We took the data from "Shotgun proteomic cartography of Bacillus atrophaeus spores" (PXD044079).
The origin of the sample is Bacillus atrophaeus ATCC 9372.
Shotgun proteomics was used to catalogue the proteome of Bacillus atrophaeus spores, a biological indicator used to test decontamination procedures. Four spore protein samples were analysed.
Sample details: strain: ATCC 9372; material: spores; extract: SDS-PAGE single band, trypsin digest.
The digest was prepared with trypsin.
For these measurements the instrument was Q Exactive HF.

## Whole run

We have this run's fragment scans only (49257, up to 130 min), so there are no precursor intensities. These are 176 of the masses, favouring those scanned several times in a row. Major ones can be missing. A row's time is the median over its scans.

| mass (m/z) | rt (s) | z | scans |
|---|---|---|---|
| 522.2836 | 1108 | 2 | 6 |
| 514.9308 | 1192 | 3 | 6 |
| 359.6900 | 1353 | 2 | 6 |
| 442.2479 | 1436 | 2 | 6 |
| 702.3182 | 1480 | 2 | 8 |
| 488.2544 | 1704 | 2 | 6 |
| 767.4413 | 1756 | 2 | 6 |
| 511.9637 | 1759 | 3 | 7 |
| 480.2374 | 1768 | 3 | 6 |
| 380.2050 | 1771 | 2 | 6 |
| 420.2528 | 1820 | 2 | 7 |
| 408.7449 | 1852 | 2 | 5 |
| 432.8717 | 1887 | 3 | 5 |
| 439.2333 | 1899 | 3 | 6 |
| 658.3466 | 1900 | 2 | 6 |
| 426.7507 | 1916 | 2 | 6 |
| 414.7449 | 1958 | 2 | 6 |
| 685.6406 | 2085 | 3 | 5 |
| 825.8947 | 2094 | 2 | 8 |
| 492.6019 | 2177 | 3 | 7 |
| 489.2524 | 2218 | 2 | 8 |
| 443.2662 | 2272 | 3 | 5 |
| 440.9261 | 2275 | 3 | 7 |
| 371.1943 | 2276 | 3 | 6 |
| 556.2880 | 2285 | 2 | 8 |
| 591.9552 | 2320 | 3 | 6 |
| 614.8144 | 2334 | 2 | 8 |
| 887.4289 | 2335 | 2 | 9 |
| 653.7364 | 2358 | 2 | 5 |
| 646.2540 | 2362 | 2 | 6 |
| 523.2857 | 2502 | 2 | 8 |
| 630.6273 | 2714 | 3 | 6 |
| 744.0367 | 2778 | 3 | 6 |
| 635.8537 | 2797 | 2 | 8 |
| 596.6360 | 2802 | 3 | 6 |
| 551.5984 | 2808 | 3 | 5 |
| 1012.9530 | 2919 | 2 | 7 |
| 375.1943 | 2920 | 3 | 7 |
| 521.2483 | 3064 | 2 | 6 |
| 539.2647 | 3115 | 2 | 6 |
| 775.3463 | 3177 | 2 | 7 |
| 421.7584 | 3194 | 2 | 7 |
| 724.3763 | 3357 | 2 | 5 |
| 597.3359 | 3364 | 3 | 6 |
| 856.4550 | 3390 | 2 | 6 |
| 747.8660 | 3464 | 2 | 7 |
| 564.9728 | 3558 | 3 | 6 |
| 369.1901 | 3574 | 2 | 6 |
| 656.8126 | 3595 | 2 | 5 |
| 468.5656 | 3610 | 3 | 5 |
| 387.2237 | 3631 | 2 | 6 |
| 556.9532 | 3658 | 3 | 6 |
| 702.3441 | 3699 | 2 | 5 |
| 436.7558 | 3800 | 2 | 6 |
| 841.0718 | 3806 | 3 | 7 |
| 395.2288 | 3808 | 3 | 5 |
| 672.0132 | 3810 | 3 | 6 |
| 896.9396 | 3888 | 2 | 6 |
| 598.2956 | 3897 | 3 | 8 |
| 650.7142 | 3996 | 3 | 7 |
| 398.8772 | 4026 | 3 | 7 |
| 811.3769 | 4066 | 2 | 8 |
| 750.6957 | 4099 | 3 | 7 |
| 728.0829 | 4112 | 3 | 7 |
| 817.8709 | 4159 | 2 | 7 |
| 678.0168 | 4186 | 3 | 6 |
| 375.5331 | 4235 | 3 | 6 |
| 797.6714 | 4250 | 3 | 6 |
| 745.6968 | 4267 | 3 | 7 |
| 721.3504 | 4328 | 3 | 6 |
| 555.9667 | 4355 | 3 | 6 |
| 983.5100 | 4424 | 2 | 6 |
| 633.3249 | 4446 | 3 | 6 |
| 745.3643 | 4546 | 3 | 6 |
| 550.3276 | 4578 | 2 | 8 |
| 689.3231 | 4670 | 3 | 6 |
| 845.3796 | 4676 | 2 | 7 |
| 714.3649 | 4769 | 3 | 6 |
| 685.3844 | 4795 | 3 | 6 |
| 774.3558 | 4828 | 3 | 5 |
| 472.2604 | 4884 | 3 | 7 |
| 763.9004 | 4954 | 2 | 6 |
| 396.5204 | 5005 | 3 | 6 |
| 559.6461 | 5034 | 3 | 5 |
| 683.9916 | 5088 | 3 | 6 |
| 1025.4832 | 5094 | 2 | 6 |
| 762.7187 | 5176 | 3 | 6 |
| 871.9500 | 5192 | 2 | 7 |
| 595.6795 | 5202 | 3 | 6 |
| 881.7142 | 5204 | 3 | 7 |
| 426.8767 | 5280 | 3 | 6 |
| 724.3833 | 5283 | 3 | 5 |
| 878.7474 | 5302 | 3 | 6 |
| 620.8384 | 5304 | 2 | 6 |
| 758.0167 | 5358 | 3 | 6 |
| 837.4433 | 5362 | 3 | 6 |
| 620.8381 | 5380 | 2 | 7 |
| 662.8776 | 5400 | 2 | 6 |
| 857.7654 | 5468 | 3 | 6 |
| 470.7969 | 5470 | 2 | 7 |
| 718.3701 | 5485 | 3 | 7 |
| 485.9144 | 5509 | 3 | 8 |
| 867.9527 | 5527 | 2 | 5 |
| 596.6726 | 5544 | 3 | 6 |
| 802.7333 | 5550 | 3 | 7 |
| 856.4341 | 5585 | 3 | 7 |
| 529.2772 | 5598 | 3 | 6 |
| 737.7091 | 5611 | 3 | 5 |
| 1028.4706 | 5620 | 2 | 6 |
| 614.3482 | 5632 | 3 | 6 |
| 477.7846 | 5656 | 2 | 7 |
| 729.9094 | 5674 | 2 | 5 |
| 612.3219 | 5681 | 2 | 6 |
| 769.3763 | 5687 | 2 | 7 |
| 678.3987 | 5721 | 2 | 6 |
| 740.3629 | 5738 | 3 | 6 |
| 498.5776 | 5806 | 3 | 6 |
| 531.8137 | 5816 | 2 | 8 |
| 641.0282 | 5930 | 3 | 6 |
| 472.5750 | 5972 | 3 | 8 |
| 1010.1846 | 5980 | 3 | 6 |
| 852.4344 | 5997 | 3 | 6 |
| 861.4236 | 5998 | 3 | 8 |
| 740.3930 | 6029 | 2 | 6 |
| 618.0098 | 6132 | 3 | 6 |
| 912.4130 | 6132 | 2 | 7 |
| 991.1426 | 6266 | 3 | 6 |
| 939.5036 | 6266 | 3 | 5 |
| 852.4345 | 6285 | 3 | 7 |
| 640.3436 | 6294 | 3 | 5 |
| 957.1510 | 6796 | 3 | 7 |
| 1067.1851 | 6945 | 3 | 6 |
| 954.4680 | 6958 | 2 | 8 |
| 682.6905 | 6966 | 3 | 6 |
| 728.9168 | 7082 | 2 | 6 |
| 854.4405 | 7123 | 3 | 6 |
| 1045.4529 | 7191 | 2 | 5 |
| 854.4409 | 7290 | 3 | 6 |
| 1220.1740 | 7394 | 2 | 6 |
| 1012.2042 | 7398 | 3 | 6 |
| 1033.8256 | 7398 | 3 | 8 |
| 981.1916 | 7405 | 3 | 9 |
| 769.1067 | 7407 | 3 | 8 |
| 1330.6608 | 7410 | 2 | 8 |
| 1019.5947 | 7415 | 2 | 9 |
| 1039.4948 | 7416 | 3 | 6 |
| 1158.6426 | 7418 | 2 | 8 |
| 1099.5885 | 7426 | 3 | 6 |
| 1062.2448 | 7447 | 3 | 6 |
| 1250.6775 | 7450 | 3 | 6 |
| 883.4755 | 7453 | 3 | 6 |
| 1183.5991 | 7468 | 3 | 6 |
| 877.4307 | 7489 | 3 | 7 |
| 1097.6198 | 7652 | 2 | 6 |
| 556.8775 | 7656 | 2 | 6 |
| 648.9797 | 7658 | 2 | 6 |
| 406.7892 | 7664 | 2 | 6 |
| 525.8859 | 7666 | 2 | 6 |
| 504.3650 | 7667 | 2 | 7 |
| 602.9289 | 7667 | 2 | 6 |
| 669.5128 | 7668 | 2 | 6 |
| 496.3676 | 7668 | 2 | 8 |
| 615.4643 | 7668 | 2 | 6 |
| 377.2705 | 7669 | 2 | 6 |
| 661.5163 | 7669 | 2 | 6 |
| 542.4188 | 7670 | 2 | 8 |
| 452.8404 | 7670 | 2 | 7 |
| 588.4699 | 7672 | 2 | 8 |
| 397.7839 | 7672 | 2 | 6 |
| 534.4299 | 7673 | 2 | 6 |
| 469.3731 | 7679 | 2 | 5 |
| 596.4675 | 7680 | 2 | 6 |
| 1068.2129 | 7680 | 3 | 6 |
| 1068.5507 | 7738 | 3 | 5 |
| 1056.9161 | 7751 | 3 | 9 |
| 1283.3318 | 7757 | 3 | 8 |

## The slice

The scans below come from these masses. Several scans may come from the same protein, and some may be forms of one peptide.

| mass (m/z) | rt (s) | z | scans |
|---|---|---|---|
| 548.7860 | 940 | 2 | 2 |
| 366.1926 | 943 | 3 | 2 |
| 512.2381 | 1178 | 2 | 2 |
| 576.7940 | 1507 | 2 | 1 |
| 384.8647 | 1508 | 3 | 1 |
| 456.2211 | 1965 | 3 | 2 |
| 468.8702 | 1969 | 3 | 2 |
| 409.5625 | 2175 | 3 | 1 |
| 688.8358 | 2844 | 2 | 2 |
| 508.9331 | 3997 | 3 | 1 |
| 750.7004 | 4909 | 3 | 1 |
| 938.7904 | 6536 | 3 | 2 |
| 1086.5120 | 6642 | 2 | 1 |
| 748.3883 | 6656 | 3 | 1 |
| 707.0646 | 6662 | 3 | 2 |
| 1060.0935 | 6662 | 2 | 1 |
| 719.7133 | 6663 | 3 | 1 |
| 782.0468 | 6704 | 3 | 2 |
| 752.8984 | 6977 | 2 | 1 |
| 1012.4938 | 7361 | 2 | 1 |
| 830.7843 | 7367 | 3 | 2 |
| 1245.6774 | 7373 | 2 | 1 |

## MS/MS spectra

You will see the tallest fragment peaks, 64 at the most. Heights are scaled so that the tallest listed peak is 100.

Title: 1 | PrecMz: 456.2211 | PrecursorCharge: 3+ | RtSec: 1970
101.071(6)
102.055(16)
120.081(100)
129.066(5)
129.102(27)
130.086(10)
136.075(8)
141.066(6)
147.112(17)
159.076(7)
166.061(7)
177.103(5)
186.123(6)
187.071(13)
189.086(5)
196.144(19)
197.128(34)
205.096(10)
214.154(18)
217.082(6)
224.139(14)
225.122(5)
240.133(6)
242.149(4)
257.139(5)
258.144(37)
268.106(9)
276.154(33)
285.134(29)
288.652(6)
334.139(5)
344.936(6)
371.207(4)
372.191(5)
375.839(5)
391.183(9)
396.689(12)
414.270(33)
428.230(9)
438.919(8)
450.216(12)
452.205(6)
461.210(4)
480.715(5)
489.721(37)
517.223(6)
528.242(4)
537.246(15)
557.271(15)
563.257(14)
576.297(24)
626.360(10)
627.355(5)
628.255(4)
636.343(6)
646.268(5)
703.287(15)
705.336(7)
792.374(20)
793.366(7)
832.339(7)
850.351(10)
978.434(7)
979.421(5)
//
Rank 1: QLFGESEGKDEK [99%]
Fragment matches: {"120.081": "immonium F", "258.144": "y2-H2O+", "489.721": "y9++", "276.154": "y2+", "129.102": "y1-H2O+", "576.297": "y5+", "792.374": "y7+", "214.154": "a2+", "147.112": "y1+", "102.055": "immonium E", "557.271": "b5-H2O+", "537.246": "b10-H2O++", "224.139": "b2-H2O+", "563.257": "y10++", "187.071": "GE internal", "450.216": "parent-H2O+++", "396.689": "y7++", "205.096": "FG internal", "130.086": "y1-NH3+", "428.230": "b4-H2O+", "391.183": "y3+", "705.336": "y6+", "159.076": "GE-CO internal", "978.434": "y9+", "217.082": "ES internal", "101.071": "a1+", "288.652": "y5++", "186.123": "GK internal", "452.205": "y8-H2O++", "375.839": "y10+++", "334.139": "FGE internal", "372.191": "b3-NH3+", "480.715": "y9-H2O++", "225.122": "b2-NH3+", "189.086": "ES-CO internal", "177.103": "FG-CO internal", "461.210": "y8++", "371.207": "b3-H2O+", "242.149": "b2+"}

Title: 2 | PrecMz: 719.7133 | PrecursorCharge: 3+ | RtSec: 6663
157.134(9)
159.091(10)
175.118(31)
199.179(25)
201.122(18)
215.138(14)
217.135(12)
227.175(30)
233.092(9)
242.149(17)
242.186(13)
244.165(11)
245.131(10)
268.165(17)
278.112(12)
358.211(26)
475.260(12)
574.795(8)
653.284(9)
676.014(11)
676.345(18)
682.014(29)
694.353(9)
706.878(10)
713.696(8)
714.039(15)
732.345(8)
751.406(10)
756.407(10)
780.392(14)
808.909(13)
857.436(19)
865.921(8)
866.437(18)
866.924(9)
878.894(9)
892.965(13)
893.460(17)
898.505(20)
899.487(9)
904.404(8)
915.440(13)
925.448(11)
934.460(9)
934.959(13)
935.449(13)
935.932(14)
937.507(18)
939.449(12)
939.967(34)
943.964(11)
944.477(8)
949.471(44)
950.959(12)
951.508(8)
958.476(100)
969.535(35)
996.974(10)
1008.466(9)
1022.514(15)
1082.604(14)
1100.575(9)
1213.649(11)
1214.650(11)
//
Rank 1: not identified

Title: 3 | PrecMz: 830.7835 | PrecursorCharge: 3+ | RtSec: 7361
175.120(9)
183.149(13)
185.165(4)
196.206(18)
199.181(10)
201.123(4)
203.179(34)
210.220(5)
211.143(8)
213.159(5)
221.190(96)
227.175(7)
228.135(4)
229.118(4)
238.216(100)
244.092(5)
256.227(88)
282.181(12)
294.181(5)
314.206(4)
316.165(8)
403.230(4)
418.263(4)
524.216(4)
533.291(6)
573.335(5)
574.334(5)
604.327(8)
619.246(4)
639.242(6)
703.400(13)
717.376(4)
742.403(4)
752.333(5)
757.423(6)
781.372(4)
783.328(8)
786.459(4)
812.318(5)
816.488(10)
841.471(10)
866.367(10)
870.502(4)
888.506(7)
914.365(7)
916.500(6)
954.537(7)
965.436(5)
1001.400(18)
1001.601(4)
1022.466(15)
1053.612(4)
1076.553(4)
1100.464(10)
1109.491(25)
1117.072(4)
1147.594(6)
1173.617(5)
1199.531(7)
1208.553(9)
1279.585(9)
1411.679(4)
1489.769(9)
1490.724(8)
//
Rank 1: FSVLTAVGLLPIAVSGVNIDDMMK [90%]
Fragment matches: {"1109.491": "y10+", "1022.466": "y9+", "866.367": "y7+", "1279.585": "y12+", "1208.553": "y11+", "316.165": "b3-H2O+", "888.506": "b9+", "639.242": "y5+", "757.423": "b8-H2O+", "752.333": "y6+", "965.436": "y8+", "524.216": "y4+", "1001.601": "b10+", "870.502": "b9-H2O+"}
Looks chimeric with: GYAMNVAETASTFAEMIVADATVK (3+), giving y4+ 418.263, y5+ 533.291, y6+ 604.327, y10+ 1076.553, y11+ 1147.594

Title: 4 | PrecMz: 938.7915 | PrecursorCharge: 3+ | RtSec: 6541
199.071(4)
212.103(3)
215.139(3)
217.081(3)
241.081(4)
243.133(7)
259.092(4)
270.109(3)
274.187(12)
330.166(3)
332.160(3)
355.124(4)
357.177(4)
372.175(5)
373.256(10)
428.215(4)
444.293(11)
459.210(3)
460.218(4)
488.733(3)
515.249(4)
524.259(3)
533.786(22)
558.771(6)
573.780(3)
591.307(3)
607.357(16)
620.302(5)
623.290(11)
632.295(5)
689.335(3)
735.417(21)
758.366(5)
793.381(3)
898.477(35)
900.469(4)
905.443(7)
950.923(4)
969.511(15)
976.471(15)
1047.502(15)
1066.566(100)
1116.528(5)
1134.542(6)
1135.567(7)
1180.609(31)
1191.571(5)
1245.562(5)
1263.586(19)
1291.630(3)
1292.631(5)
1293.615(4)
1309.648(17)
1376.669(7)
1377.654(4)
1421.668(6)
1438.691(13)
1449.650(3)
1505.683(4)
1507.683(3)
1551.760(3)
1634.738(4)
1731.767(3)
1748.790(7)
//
Rank 1: GALDASKDFAASELEENPAYQYAVVR [99%]
Fragment matches: {"1066.566": "y9+", "898.477": "y7+", "1180.609": "y10+", "533.786": "y9++", "735.417": "y6+", "1263.586": "b13+", "1309.648": "y11+", "607.357": "y5+", "1047.502": "b11+", "976.471": "b10+", "969.511": "y8+", "1438.691": "y12+", "274.187": "y2+", "444.293": "y4+", "623.290": "b13-H2O++", "373.256": "y3+", "243.133": "EL internal", "1748.790": "b17+", "1376.669": "b14+", "905.443": "b9+", "558.771": "b12-H2O++", "1134.542": "b12+", "1421.668": "y12-NH3+", "1116.528": "b12-H2O+", "1292.631": "y11-NH3+", "372.175": "ELE internal", "1245.562": "b13-H2O+", "758.366": "b8+", "632.295": "b13++", "460.218": "PAYQ internal", "259.092": "EE internal", "357.177": "b4+", "1634.738": "b16+", "515.249": "b6+", "199.071": "SE-H2O internal", "241.081": "EE-H2O internal", "428.215": "b5+", "217.081": "SE internal", "1731.767": "b17-NH3+", "215.139": "EL-CO internal", "330.166": "SEL internal", "524.259": "b11++", "212.103": "NP internal", "1291.630": "y11-H2O+", "488.733": "b10++", "332.160": "PAY internal", "459.210": "SELE internal", "1551.760": "y13+"}

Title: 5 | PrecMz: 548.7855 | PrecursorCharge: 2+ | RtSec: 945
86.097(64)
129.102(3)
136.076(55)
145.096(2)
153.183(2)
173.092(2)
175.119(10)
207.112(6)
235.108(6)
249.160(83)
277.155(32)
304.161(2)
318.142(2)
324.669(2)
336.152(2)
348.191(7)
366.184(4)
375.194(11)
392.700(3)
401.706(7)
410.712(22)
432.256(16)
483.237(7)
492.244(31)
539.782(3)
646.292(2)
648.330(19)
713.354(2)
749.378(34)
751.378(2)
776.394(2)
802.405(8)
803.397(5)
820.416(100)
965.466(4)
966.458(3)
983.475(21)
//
Rank 1: IYATTDKER [99%]
Fragment matches: {"820.416": "y7+", "249.160": "a2+", "86.097": "immonium L/I", "136.076": "immonium Y", "749.378": "y6+", "277.155": "b2+", "492.244": "y8++", "410.712": "y7++", "983.475": "y8+", "648.330": "y5+", "432.256": "y3+", "375.194": "y6++", "175.119": "y1+", "802.405": "y7-H2O+", "401.706": "y7-H2O++", "348.191": "b3+", "483.237": "y8-H2O++", "235.108": "YA internal", "207.112": "YA-CO internal", "803.397": "y7-NH3+", "965.466": "y8-H2O+", "366.184": "y6-H2O++", "966.458": "y8-NH3+", "539.782": "parent-H2O++", "324.669": "y5++", "304.161": "y2+", "145.096": "AT-CO internal", "173.092": "AT internal"}

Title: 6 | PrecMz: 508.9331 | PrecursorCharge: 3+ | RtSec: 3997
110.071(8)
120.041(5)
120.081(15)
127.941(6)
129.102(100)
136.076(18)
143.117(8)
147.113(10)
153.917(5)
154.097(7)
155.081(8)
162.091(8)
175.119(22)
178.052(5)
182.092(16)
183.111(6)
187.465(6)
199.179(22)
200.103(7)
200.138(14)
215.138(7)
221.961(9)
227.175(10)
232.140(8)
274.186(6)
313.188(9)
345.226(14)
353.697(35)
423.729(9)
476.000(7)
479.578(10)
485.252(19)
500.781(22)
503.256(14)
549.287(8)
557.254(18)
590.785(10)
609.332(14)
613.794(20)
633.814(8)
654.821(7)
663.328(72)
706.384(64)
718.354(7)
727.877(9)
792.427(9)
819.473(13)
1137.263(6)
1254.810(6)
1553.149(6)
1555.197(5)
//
Rank 1: KAAGAATTVYMDVAR [60%]
Fragment matches: {"663.328": "y13++", "175.119": "y1+", "136.076": "immonium Y", "345.226": "y3+", "503.256": "parent-NH3+++", "200.138": "b2+", "590.785": "b12++", "654.821": "y13-NH3++", "200.103": "AAG internal", "183.111": "b2-NH3+"}

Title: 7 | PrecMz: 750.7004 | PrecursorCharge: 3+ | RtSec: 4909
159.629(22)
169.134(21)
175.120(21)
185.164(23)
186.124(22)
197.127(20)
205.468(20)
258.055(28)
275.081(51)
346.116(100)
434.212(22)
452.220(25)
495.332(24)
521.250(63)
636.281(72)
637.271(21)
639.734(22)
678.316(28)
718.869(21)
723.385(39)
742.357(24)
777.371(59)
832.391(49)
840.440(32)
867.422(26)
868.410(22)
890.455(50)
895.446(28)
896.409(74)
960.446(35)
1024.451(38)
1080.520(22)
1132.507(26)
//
Rank 1: KYGAEEVIYDNATNEQYLK as its M+2 isotope [90%]
Fragment matches: {"777.371": "b7+", "890.455": "b8+", "895.446": "y7+", "1080.520": "y9+"}
Looks chimeric with: C[Carbamidomethyl]NALGKPVITATQM[Oxidation]LDSMQR (3+), giving b2+ 275.081, b3+ 346.116, y3+ 434.212, y4+ 521.250, y8+ 1024.451

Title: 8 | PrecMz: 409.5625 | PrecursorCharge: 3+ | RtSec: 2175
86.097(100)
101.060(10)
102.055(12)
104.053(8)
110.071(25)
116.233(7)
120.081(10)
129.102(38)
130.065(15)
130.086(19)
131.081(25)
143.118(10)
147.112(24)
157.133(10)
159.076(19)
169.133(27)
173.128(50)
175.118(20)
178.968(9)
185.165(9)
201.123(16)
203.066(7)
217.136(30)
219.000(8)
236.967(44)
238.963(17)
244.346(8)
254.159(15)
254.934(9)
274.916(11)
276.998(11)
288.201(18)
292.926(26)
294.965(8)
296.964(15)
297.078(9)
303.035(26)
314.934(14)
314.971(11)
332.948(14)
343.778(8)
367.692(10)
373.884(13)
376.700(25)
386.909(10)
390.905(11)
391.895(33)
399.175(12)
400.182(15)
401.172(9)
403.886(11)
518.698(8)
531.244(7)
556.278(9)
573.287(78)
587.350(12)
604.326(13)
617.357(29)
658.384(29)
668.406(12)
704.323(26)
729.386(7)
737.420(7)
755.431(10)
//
Rank 1: KDDLSGIHTLK [55%]
Fragment matches: {"86.097": "immonium L/I", "129.102": "y1-H2O+", "110.071": "immonium H", "147.112": "y1+", "130.086": "y1-NH3+", "668.406": "y6+", "403.886": "parent-NH3+++", "755.431": "y7+", "729.386": "b7+", "737.420": "y7-H2O+"}

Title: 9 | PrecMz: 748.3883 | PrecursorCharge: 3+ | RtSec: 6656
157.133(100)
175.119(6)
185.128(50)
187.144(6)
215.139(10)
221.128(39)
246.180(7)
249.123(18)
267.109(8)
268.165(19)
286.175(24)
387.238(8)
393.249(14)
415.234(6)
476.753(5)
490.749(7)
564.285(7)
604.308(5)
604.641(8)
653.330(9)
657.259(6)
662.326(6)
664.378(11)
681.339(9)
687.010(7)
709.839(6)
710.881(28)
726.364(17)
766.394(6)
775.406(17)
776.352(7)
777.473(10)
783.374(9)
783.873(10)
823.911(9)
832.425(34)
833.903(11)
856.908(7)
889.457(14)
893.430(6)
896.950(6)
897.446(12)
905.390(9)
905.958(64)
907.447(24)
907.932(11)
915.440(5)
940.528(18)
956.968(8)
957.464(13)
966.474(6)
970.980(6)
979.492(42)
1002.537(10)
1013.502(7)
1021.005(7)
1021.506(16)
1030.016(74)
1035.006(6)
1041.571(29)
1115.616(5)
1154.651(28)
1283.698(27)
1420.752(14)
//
Rank 1: ALTFFNEHELTYLRDFVK [99%]
Fragment matches: {"157.133": "a2+", "1030.016": "y16++", "905.958": "y14++", "185.128": "b2+", "979.492": "y15++", "221.128": "TF-CO internal", "832.425": "y13++", "1041.571": "y8+", "1154.651": "y9+", "710.881": "y11++", "1283.698": "y10+", "286.175": "b3+", "268.165": "b3-H2O+", "249.123": "TF internal", "940.528": "y7+", "775.406": "y12++", "1021.506": "y16-NH3++", "1420.752": "y11+", "393.249": "y3+", "897.446": "y14-NH3++", "664.378": "y5+", "215.139": "LT internal", "823.911": "y13-NH3++", "653.330": "y15+++", "267.109": "EH internal", "687.010": "y16+++", "1021.005": "y16-H2O++", "246.180": "y2+", "896.950": "y14-H2O++", "970.980": "y15-NH3++", "187.144": "LT-CO internal", "766.394": "y12-H2O++", "415.234": "b4-H2O+"}

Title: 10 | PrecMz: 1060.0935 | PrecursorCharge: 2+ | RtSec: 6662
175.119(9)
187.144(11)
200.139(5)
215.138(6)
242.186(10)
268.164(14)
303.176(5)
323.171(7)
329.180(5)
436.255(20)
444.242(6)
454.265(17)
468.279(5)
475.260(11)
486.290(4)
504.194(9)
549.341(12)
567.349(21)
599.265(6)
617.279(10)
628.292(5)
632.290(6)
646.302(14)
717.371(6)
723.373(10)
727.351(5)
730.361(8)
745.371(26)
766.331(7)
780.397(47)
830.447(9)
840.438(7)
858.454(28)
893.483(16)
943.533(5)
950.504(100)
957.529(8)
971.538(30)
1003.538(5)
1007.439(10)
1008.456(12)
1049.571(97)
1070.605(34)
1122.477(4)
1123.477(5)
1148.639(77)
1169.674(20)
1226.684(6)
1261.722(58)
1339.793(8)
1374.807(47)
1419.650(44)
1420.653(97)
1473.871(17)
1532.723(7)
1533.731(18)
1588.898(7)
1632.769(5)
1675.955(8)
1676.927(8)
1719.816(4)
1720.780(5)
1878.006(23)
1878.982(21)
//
Rank 1: IKSDSDVLLVVGIGGSYLGAR [99%]
Fragment matches: {"950.504": "y10+", "1049.571": "y11+", "1148.639": "y12+", "1261.722": "y13+", "780.397": "y8+", "1374.807": "y14+", "1070.605": "b10+", "971.538": "b9+", "858.454": "b8+", "745.371": "b7+", "1878.006": "y19+", "1169.674": "b11+", "1473.871": "y15+", "893.483": "y9+", "646.302": "b6+", "242.186": "b2+", "723.373": "y7+", "175.119": "y1+", "1588.898": "y16+", "840.438": "b8-H2O+", "717.371": "a7+", "444.242": "b4+", "1003.538": "y20++", "303.176": "y3+", "628.292": "b6-H2O+"}
Looks chimeric with: ATIISVIPSIDTGVC[Carbamidomethyl]DAQTR (2+), giving y4+ 475.260, b5+ 486.290, y10+ 1122.477, y13+ 1419.650, y14+ 1532.723

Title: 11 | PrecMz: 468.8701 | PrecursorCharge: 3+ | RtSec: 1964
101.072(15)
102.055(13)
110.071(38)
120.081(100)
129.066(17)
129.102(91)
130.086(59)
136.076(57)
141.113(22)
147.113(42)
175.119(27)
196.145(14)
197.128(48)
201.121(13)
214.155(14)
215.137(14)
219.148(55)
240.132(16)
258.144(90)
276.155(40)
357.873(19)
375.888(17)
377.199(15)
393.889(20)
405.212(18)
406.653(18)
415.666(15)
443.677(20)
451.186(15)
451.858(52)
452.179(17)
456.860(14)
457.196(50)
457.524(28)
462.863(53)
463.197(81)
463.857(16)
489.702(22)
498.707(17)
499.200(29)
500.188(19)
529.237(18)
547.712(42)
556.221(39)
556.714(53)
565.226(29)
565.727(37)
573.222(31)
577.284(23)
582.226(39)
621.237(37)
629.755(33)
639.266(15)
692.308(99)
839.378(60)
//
Rank 1: QLFGESEGKDEK plus a calcium ion in place of two protons (+37.947 Da), site not determined [40%]
Fragment matches: {"120.081": "immonium F", "129.102": "y1-H2O+", "258.144": "y2-H2O+", "463.197": "parent-NH3+++", "130.086": "y1-NH3+", "556.714": "b10-NH3++", "462.863": "parent-H2O+++", "147.113": "y1+", "276.155": "y2+", "582.226": "y10++", "556.221": "b10-H2O++", "621.237": "b11-NH3++", "565.727": "b10++ 13C", "629.755": "b11++", "573.222": "y10-H2O++", "499.200": "b9-NH3++", "565.226": "b10++", "500.188": "y9-NH3++", "406.653": "y7-H2O++", "498.707": "b9-H2O++", "101.072": "a1+", "415.666": "y7++", "214.155": "a2+", "102.055": "immonium E"}

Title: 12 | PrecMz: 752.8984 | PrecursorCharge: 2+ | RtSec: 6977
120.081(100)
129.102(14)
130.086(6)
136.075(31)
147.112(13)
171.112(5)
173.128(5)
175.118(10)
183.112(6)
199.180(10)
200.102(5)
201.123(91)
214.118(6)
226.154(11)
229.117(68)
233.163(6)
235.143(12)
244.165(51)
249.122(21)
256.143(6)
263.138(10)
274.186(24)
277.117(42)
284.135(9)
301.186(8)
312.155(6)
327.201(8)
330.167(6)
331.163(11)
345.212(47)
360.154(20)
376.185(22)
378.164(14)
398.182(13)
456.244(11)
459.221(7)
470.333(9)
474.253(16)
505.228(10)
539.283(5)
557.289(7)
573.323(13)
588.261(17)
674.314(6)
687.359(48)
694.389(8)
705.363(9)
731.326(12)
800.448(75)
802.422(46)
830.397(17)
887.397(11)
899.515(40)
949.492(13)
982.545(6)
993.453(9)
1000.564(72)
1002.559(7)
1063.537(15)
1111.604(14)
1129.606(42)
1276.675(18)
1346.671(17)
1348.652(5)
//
Rank 1: DLFETVLNVETPK [99%]
Fragment matches: {"120.081": "immonium F", "201.123": "a2+", "800.448": "y7+", "1000.564": "y9+", "229.117": "b2+", "244.165": "y2+", "687.359": "y6+", "345.212": "y3+", "1129.606": "y10+", "277.117": "FE internal", "899.515": "y8+", "376.185": "b3+", "249.122": "FE-CO internal", "360.154": "FET-H2O internal", "1276.675": "y11+", "588.261": "b5-H2O+", "474.253": "y4+", "129.102": "y1-H2O+", "378.164": "FET internal", "1111.604": "y10-H2O+", "573.323": "y5+", "147.112": "y1+", "456.244": "y4-H2O+", "226.154": "y2-H2O+", "505.228": "b4+", "327.201": "y3-H2O+", "130.086": "y1-NH3+", "214.118": "NV internal", "982.545": "y9-H2O+", "330.167": "ETV internal", "312.155": "ETV-H2O internal"}

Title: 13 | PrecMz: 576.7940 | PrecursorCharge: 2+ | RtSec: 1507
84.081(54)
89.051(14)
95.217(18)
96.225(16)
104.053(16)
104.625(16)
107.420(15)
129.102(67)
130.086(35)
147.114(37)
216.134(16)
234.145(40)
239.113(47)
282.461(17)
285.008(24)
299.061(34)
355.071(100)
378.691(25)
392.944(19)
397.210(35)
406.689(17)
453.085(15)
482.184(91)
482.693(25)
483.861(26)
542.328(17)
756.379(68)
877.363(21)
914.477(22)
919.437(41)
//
Rank 1: THVRFDYSK [99%]
Fragment matches: {"756.379": "b6+", "129.102": "y1-H2O+", "84.081": "immonium K-NH3", "239.113": "b2+", "919.437": "b7+", "234.145": "y2+", "147.114": "y1+", "130.086": "y1-NH3+", "397.210": "y3+", "378.691": "b6++", "914.477": "y7+", "216.134": "y2-H2O+"}

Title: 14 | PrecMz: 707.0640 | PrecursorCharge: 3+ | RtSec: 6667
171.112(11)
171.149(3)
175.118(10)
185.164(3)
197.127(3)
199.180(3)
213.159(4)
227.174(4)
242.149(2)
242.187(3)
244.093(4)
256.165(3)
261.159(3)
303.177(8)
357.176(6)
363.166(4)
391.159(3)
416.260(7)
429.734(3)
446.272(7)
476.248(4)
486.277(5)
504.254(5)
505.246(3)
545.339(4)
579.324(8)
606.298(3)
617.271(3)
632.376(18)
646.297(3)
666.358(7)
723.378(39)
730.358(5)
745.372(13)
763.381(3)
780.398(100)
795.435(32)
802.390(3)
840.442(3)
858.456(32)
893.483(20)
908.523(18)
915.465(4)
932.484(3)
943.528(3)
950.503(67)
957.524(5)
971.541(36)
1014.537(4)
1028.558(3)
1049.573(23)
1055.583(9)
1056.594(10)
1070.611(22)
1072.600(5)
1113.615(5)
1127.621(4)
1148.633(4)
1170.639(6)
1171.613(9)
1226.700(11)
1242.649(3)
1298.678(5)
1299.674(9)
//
Same neutral mass as scan 10, in a different charge state and at about the same time. Recurring here: that scan's y1+, y3+, y7+, y8+, y9+, y10+, y11+ and y12+.
Rank 1: IKSDSDVLLVVGIGGSYLGAR [99%]
Fragment matches: {"780.398": "y8+", "950.503": "y10+", "723.378": "y7+", "971.541": "b9+", "858.456": "b8+", "1049.573": "y11+", "1070.611": "b10+", "893.483": "y9+", "745.372": "b7+", "1226.700": "b12+", "175.118": "y1+", "303.177": "y3+", "579.324": "y5+", "666.358": "y6+", "416.260": "y4+", "486.277": "b9++", "213.159": "VL internal", "1148.633": "y12+", "227.174": "LL internal", "763.381": "y8-NH3+", "646.297": "b6+", "256.165": "VVG internal", "932.484": "y10-H2O+", "185.164": "VL-CO internal", "840.442": "b8-H2O+", "242.187": "b2+", "199.180": "LL-CO internal", "429.734": "b8++"}
Looks chimeric with: IGADFLYSVGTLR (2+), giving b2+ 171.112, b3+ 242.149, b4+ 357.176, y4+ 446.272, y5+ 545.339, y6+ 632.376, y7+ 795.435, y8+ 908.523, y9+ 1055.583, y12+ 1298.678

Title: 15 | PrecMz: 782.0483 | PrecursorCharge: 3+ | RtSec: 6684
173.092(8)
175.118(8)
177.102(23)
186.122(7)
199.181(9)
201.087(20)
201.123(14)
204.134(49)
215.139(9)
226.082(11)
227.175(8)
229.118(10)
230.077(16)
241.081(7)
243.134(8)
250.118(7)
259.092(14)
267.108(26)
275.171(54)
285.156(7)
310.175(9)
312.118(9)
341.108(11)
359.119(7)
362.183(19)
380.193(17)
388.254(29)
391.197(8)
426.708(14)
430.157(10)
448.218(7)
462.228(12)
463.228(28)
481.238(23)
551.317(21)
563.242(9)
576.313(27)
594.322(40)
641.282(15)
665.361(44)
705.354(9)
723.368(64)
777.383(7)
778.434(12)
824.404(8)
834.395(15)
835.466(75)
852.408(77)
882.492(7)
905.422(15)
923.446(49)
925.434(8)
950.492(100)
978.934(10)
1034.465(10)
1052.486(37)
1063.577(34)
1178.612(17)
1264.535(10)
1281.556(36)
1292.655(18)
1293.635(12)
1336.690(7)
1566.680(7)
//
Rank 1: HELTIEEAENDLDGLNYLAGK [99%]
Fragment matches: {"950.492": "y9+", "852.408": "b7+", "835.466": "y8+", "723.368": "b6+", "275.171": "y3+", "923.446": "b8+", "204.134": "y2+", "665.361": "y6+", "594.322": "b5+", "1052.486": "b9+", "1281.556": "b11+", "1063.577": "y10+", "388.254": "y4+", "463.228": "b4-H2O+", "576.313": "b5-H2O+", "267.108": "b2+", "481.238": "b4+", "551.317": "y5+", "201.087": "EA internal", "362.183": "b6++", "1292.655": "y12+", "1178.612": "y11+", "380.193": "b3+", "230.077": "ND internal", "641.282": "b11++", "834.395": "b7-H2O+", "259.092": "EE internal", "201.123": "DL-CO internal", "426.708": "b7++", "462.228": "b8++", "341.108": "END-H2O internal", "430.157": "AEND internal", "229.118": "DL internal", "978.934": "b17++", "1264.535": "b11-NH3+", "705.354": "b6-H2O+", "215.139": "LT internal", "391.197": "LNY internal", "243.134": "EL internal", "173.092": "EA-CO internal", "186.122": "y2-H2O+", "1566.680": "b14+", "241.081": "EE-H2O internal", "448.218": "GLNY internal", "285.156": "GLN internal", "359.119": "END internal"}

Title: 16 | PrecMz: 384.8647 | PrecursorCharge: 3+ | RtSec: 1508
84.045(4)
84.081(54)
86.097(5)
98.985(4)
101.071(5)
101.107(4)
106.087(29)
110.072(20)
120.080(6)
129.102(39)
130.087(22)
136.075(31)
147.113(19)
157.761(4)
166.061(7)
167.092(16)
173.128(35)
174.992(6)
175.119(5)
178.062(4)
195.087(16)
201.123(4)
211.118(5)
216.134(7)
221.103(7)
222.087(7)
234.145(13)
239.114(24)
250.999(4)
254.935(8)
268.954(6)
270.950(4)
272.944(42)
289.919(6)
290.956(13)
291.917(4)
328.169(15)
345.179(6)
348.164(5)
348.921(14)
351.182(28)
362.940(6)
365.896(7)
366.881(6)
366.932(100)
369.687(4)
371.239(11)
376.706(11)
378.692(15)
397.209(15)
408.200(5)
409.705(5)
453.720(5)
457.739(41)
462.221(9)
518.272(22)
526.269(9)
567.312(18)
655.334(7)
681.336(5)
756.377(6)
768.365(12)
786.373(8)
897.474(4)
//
The same neutral mass as scan 13, at another charge and at about the same time. The peaks in common include scan 13's b2+, b6+, b6++, y1+, y2+ and y3+.
Rank 1: THVRFDYSK [99%]
Fragment matches: {"84.081": "immonium K-NH3", "457.739": "y7++", "129.102": "y1-H2O+", "136.075": "immonium Y", "351.182": "y8+++", "239.114": "b2+", "518.272": "VRFD internal", "130.087": "y1-NH3+", "110.072": "immonium H", "147.113": "y1+", "397.209": "y3+", "378.692": "b6++", "234.145": "y2+", "526.269": "y8++", "221.103": "b2-H2O+", "216.134": "y2-H2O+", "120.080": "immonium F", "756.377": "b6+", "211.118": "a2+", "408.200": "y6++", "369.687": "b6-H2O++", "101.107": "immonium K"}

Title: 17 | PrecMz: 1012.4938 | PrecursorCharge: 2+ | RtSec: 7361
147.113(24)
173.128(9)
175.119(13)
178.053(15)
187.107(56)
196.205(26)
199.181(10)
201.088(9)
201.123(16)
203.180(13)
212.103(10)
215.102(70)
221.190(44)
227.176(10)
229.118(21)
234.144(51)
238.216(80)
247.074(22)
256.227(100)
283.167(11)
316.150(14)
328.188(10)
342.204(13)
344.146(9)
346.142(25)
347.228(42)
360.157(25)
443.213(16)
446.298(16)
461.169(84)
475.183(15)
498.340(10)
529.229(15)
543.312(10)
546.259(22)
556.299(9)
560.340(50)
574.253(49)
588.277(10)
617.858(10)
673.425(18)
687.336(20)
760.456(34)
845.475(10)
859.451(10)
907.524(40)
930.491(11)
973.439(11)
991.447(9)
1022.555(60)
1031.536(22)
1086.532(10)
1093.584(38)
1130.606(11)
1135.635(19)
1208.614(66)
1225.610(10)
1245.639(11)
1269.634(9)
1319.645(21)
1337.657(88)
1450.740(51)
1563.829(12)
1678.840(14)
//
Rank 1: DVMDLLEDADFSINVISK [99%]
Fragment matches: {"1337.657": "y12+", "461.169": "b4+", "215.102": "b2+", "1208.614": "y11+", "1022.555": "y9+", "187.107": "a2+", "1450.740": "y13+", "234.144": "y2+", "560.340": "y5+", "574.253": "b5+", "347.228": "y3+", "907.524": "y8+", "1093.584": "y10+", "760.456": "y7+", "346.142": "b3+", "360.157": "MDL internal", "147.113": "y1+", "546.259": "a5+", "247.074": "MD internal", "1319.645": "y12-H2O+", "229.118": "DL internal", "687.336": "b6+", "673.425": "y6+", "201.123": "SI internal", "446.298": "y4+", "1678.840": "y15+", "342.204": "DLL internal", "1563.829": "y14+", "199.181": "LL-CO internal", "227.176": "LL internal", "543.312": "y5-NH3+", "173.128": "SI-CO internal"}
Looks chimeric with: VPTPNVSLVDLVAELNQDVTAEDVNAALK (3+), giving y8+ 859.451, y9+ 930.491, y10+ 1031.536, y11+ 1130.606, b11+ 1135.635

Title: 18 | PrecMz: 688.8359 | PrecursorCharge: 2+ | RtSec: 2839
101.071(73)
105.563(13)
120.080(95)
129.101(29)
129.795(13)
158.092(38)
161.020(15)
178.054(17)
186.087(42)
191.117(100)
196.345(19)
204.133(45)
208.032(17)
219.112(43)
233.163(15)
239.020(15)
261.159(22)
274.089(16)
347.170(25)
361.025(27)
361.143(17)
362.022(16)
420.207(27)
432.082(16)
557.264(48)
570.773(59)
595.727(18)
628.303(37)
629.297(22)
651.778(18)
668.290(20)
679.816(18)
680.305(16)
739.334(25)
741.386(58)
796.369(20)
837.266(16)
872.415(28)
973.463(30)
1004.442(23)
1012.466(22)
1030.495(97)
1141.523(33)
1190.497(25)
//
Rank 1: AFQGTMLAHTDGK [99%]
Fragment matches: {"191.117": "a2+", "1030.495": "y10+", "120.080": "immonium F", "101.071": "immonium Q", "570.773": "y11-H2O++", "741.386": "y7+", "557.264": "y5+", "204.133": "y2+", "219.112": "b2+", "186.087": "QG internal", "158.092": "QG-CO internal", "628.303": "y6+", "1141.523": "y11-NH3+", "129.101": "y1-H2O+", "420.207": "y4+", "347.170": "b3+"}

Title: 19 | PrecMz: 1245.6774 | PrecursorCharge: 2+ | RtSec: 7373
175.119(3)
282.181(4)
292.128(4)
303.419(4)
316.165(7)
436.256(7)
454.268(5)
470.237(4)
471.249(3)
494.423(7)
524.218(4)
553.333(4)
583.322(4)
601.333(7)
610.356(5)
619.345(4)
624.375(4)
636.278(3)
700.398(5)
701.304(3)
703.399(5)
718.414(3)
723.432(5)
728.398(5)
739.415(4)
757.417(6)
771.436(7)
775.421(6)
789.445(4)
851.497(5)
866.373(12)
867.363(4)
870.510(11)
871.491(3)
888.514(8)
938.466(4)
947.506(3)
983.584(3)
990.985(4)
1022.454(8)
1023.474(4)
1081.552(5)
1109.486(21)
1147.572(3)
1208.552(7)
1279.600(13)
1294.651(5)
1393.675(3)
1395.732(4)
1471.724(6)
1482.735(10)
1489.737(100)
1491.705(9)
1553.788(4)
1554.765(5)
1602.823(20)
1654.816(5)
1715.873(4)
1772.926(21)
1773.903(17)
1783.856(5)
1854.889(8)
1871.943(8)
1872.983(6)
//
The same neutral mass as scan 3, at another charge and at about the same time. Shared peaks include scan 3's b9+, y4+, y7+, y9+, y10+, y11+ and y12+.
Rank 1: FSVLTAVGLLPIAVSGVNIDDMMK [90%]
Fragment matches: {"1489.737": "y14+", "1772.926": "y17+", "1109.486": "y10+", "1602.823": "y15+", "1279.600": "y12+", "866.373": "y7+", "870.510": "b9-H2O+", "888.514": "b9+", "1022.454": "y9+", "601.333": "b6-H2O+", "1208.552": "y11+", "316.165": "b3-H2O+", "1471.724": "y14-H2O+", "757.417": "b8-H2O+", "775.421": "b8+", "700.398": "b7-H2O+", "1715.873": "y16+", "282.181": "PIA internal", "619.345": "b6+", "524.218": "y4+", "983.584": "b10-H2O+", "718.414": "b7+"}

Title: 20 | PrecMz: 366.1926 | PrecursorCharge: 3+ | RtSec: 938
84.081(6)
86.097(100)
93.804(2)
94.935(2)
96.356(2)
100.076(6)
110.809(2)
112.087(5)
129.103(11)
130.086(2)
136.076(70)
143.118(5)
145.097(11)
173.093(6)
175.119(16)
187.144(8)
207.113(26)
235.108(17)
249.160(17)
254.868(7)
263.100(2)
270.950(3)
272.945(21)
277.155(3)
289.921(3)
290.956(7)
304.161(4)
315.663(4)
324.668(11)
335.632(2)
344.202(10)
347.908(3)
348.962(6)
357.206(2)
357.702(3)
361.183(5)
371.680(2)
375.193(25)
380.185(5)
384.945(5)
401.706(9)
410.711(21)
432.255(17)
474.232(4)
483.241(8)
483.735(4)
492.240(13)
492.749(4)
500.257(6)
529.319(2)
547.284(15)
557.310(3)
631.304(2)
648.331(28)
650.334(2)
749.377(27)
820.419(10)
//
Same neutral mass as scan 5, at another charge and at about the same time. The peaks in common include scan 5's y3+, y5+, y5++, y6+, y6++, y7+, y7++ and y8++.
Rank 1: IYATTDKER [99%]
Fragment matches: {"86.097": "immonium L/I", "136.076": "immonium Y", "648.331": "y5+", "749.377": "y6+", "207.113": "YA-CO internal", "375.193": "y6++", "410.711": "y7++", "249.160": "a2+", "235.108": "YA internal", "432.255": "y3+", "175.119": "y1+", "547.284": "y4+", "492.240": "y8++", "324.668": "y5++", "145.097": "AT-CO internal", "820.419": "y7+", "401.706": "y7-H2O++", "483.241": "y8-H2O++", "173.093": "AT internal", "84.081": "immonium K-NH3", "112.087": "immonium R-NH3", "315.663": "y5-H2O++", "483.735": "y8-NH3++", "304.161": "y2+", "277.155": "b2+", "631.304": "y5-NH3+"}

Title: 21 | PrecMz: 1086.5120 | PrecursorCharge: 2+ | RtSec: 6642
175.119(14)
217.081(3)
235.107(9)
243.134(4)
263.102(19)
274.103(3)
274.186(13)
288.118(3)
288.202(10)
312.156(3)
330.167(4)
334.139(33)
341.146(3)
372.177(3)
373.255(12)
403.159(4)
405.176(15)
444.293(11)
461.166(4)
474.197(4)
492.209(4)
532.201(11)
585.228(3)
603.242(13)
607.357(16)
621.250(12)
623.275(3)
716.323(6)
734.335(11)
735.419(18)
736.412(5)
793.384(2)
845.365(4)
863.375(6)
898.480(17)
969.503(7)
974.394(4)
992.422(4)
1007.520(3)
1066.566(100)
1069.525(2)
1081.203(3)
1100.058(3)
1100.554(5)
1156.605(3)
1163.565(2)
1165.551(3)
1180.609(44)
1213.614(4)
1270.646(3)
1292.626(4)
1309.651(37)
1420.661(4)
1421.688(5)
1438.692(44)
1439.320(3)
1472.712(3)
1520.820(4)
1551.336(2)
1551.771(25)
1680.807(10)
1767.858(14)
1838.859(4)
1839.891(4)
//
Relative to scan 4, this peptide measures about 642.34 Da lighter. Recurring here: that scan's y5+, y6+, y7+, y9+, y10+, y11+, y12+ and y13+. Shifted by that mass: that scan's b9+ to 263.102 (b2+ here), b12+ to 492.209 (b5+ here), b13+ to 621.250 (b6+ here), b14+ to 734.335 (b7+ here).
Rank 1: DFAASELEENPAYQYAVVR [99%]
Fragment matches: {"1066.566": "y9+", "1180.609": "y10+", "1438.692": "y12+", "1309.651": "y11+", "334.139": "b3+", "1551.771": "y13+", "263.102": "b2+", "735.419": "y6+", "898.480": "y7+", "607.357": "y5+", "405.176": "b4+", "1767.858": "y15+", "175.119": "y1+", "274.186": "y2+", "603.242": "b6-H2O+", "373.255": "y3+", "621.250": "b6+", "734.335": "b7+", "444.293": "y4+", "1680.807": "y14+", "235.107": "a2+", "716.323": "b7-H2O+", "863.375": "b8+", "492.209": "b5+", "845.365": "b8-H2O+", "330.167": "SEL internal", "1292.626": "y11-NH3+", "474.197": "b5-H2O+", "992.422": "b9+", "243.134": "EL internal", "372.177": "ELE internal", "217.081": "SE internal", "312.156": "SEL-H2O internal", "341.146": "ENP internal", "288.118": "ASE internal"}

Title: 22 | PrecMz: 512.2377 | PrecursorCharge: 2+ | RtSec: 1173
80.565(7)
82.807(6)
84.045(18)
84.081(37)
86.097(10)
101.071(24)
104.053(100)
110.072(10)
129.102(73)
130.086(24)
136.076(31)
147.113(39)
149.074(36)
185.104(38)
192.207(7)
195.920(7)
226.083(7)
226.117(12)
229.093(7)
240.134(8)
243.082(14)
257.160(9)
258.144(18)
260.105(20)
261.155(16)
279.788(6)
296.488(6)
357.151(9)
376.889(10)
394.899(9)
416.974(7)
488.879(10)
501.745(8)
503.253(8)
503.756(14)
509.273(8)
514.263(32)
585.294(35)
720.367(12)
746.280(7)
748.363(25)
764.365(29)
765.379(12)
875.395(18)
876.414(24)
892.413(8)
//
Rank 1: no reliable match

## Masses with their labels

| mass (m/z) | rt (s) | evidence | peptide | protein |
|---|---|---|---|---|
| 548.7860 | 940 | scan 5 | IYATTDKER | pgi |
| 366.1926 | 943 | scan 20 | IYATTDKER | pgi |
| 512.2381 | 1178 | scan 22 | not assigned | - |
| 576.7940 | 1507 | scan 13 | THVRFDYSK | pgi |
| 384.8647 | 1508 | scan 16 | THVRFDYSK | pgi |
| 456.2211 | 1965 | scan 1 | QLFGESEGKDEK | pgi |
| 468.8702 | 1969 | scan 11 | QLFGESEGKDEK, carrying a calcium ion in place of two protons (+37.947 Da) at an undetermined site (only a guess) | pgi, if the peptide is right |
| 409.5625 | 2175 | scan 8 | KDDLSGIHTLK (uncertain) | ABC transporter binding lipoprotein (A0ABN3ZGQ5), if the peptide is right |
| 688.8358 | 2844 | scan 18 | AFQGTMLAHTDGK | pgi |
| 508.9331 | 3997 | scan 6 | KAAGAATTVYMDVAR (uncertain) | ABC transporter binding lipoprotein (A0ABN3ZGQ5), if the peptide is right |
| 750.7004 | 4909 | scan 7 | KYGAEEVIYDNATNEQYLK as its M+2 isotope | ABC transporter binding lipoprotein (A0ABN3ZGQ5) |
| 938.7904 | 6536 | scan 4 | GALDASKDFAASELEENPAYQYAVVR | pgi |
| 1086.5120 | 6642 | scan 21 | DFAASELEENPAYQYAVVR | pgi |
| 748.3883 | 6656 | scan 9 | ALTFFNEHELTYLRDFVK | pgi |
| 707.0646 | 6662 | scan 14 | IKSDSDVLLVVGIGGSYLGAR | pgi |
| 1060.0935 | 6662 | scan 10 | IKSDSDVLLVVGIGGSYLGAR | pgi |
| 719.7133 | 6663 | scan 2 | not assigned | - |
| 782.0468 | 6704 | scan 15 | HELTIEEAENDLDGLNYLAGK | pgi |
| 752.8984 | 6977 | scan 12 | DLFETVLNVETPK | pgi |
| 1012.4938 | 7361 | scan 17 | DVMDLLEDADFSINVISK | pgi |
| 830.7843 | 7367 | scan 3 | FSVLTAVGLLPIAVSGVNIDDMMK | pgi |
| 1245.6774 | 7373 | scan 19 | FSVLTAVGLLPIAVSGVNIDDMMK | pgi |

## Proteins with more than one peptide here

- Scans 1, 3, 4, 5, 9, 10, 12, 13, 14, 15, 16, 17, 18, 19, 20 and 21: 12 peptides of Glucose-6-phosphate isomerase (pgi, A0ABM5M0D8). These scans cover residues 2-28, 69-89, 127-144, 175-183, 208-257, 286-297, 323-356 and 365-377 of its 450 residues. Scan 11 may belong here too.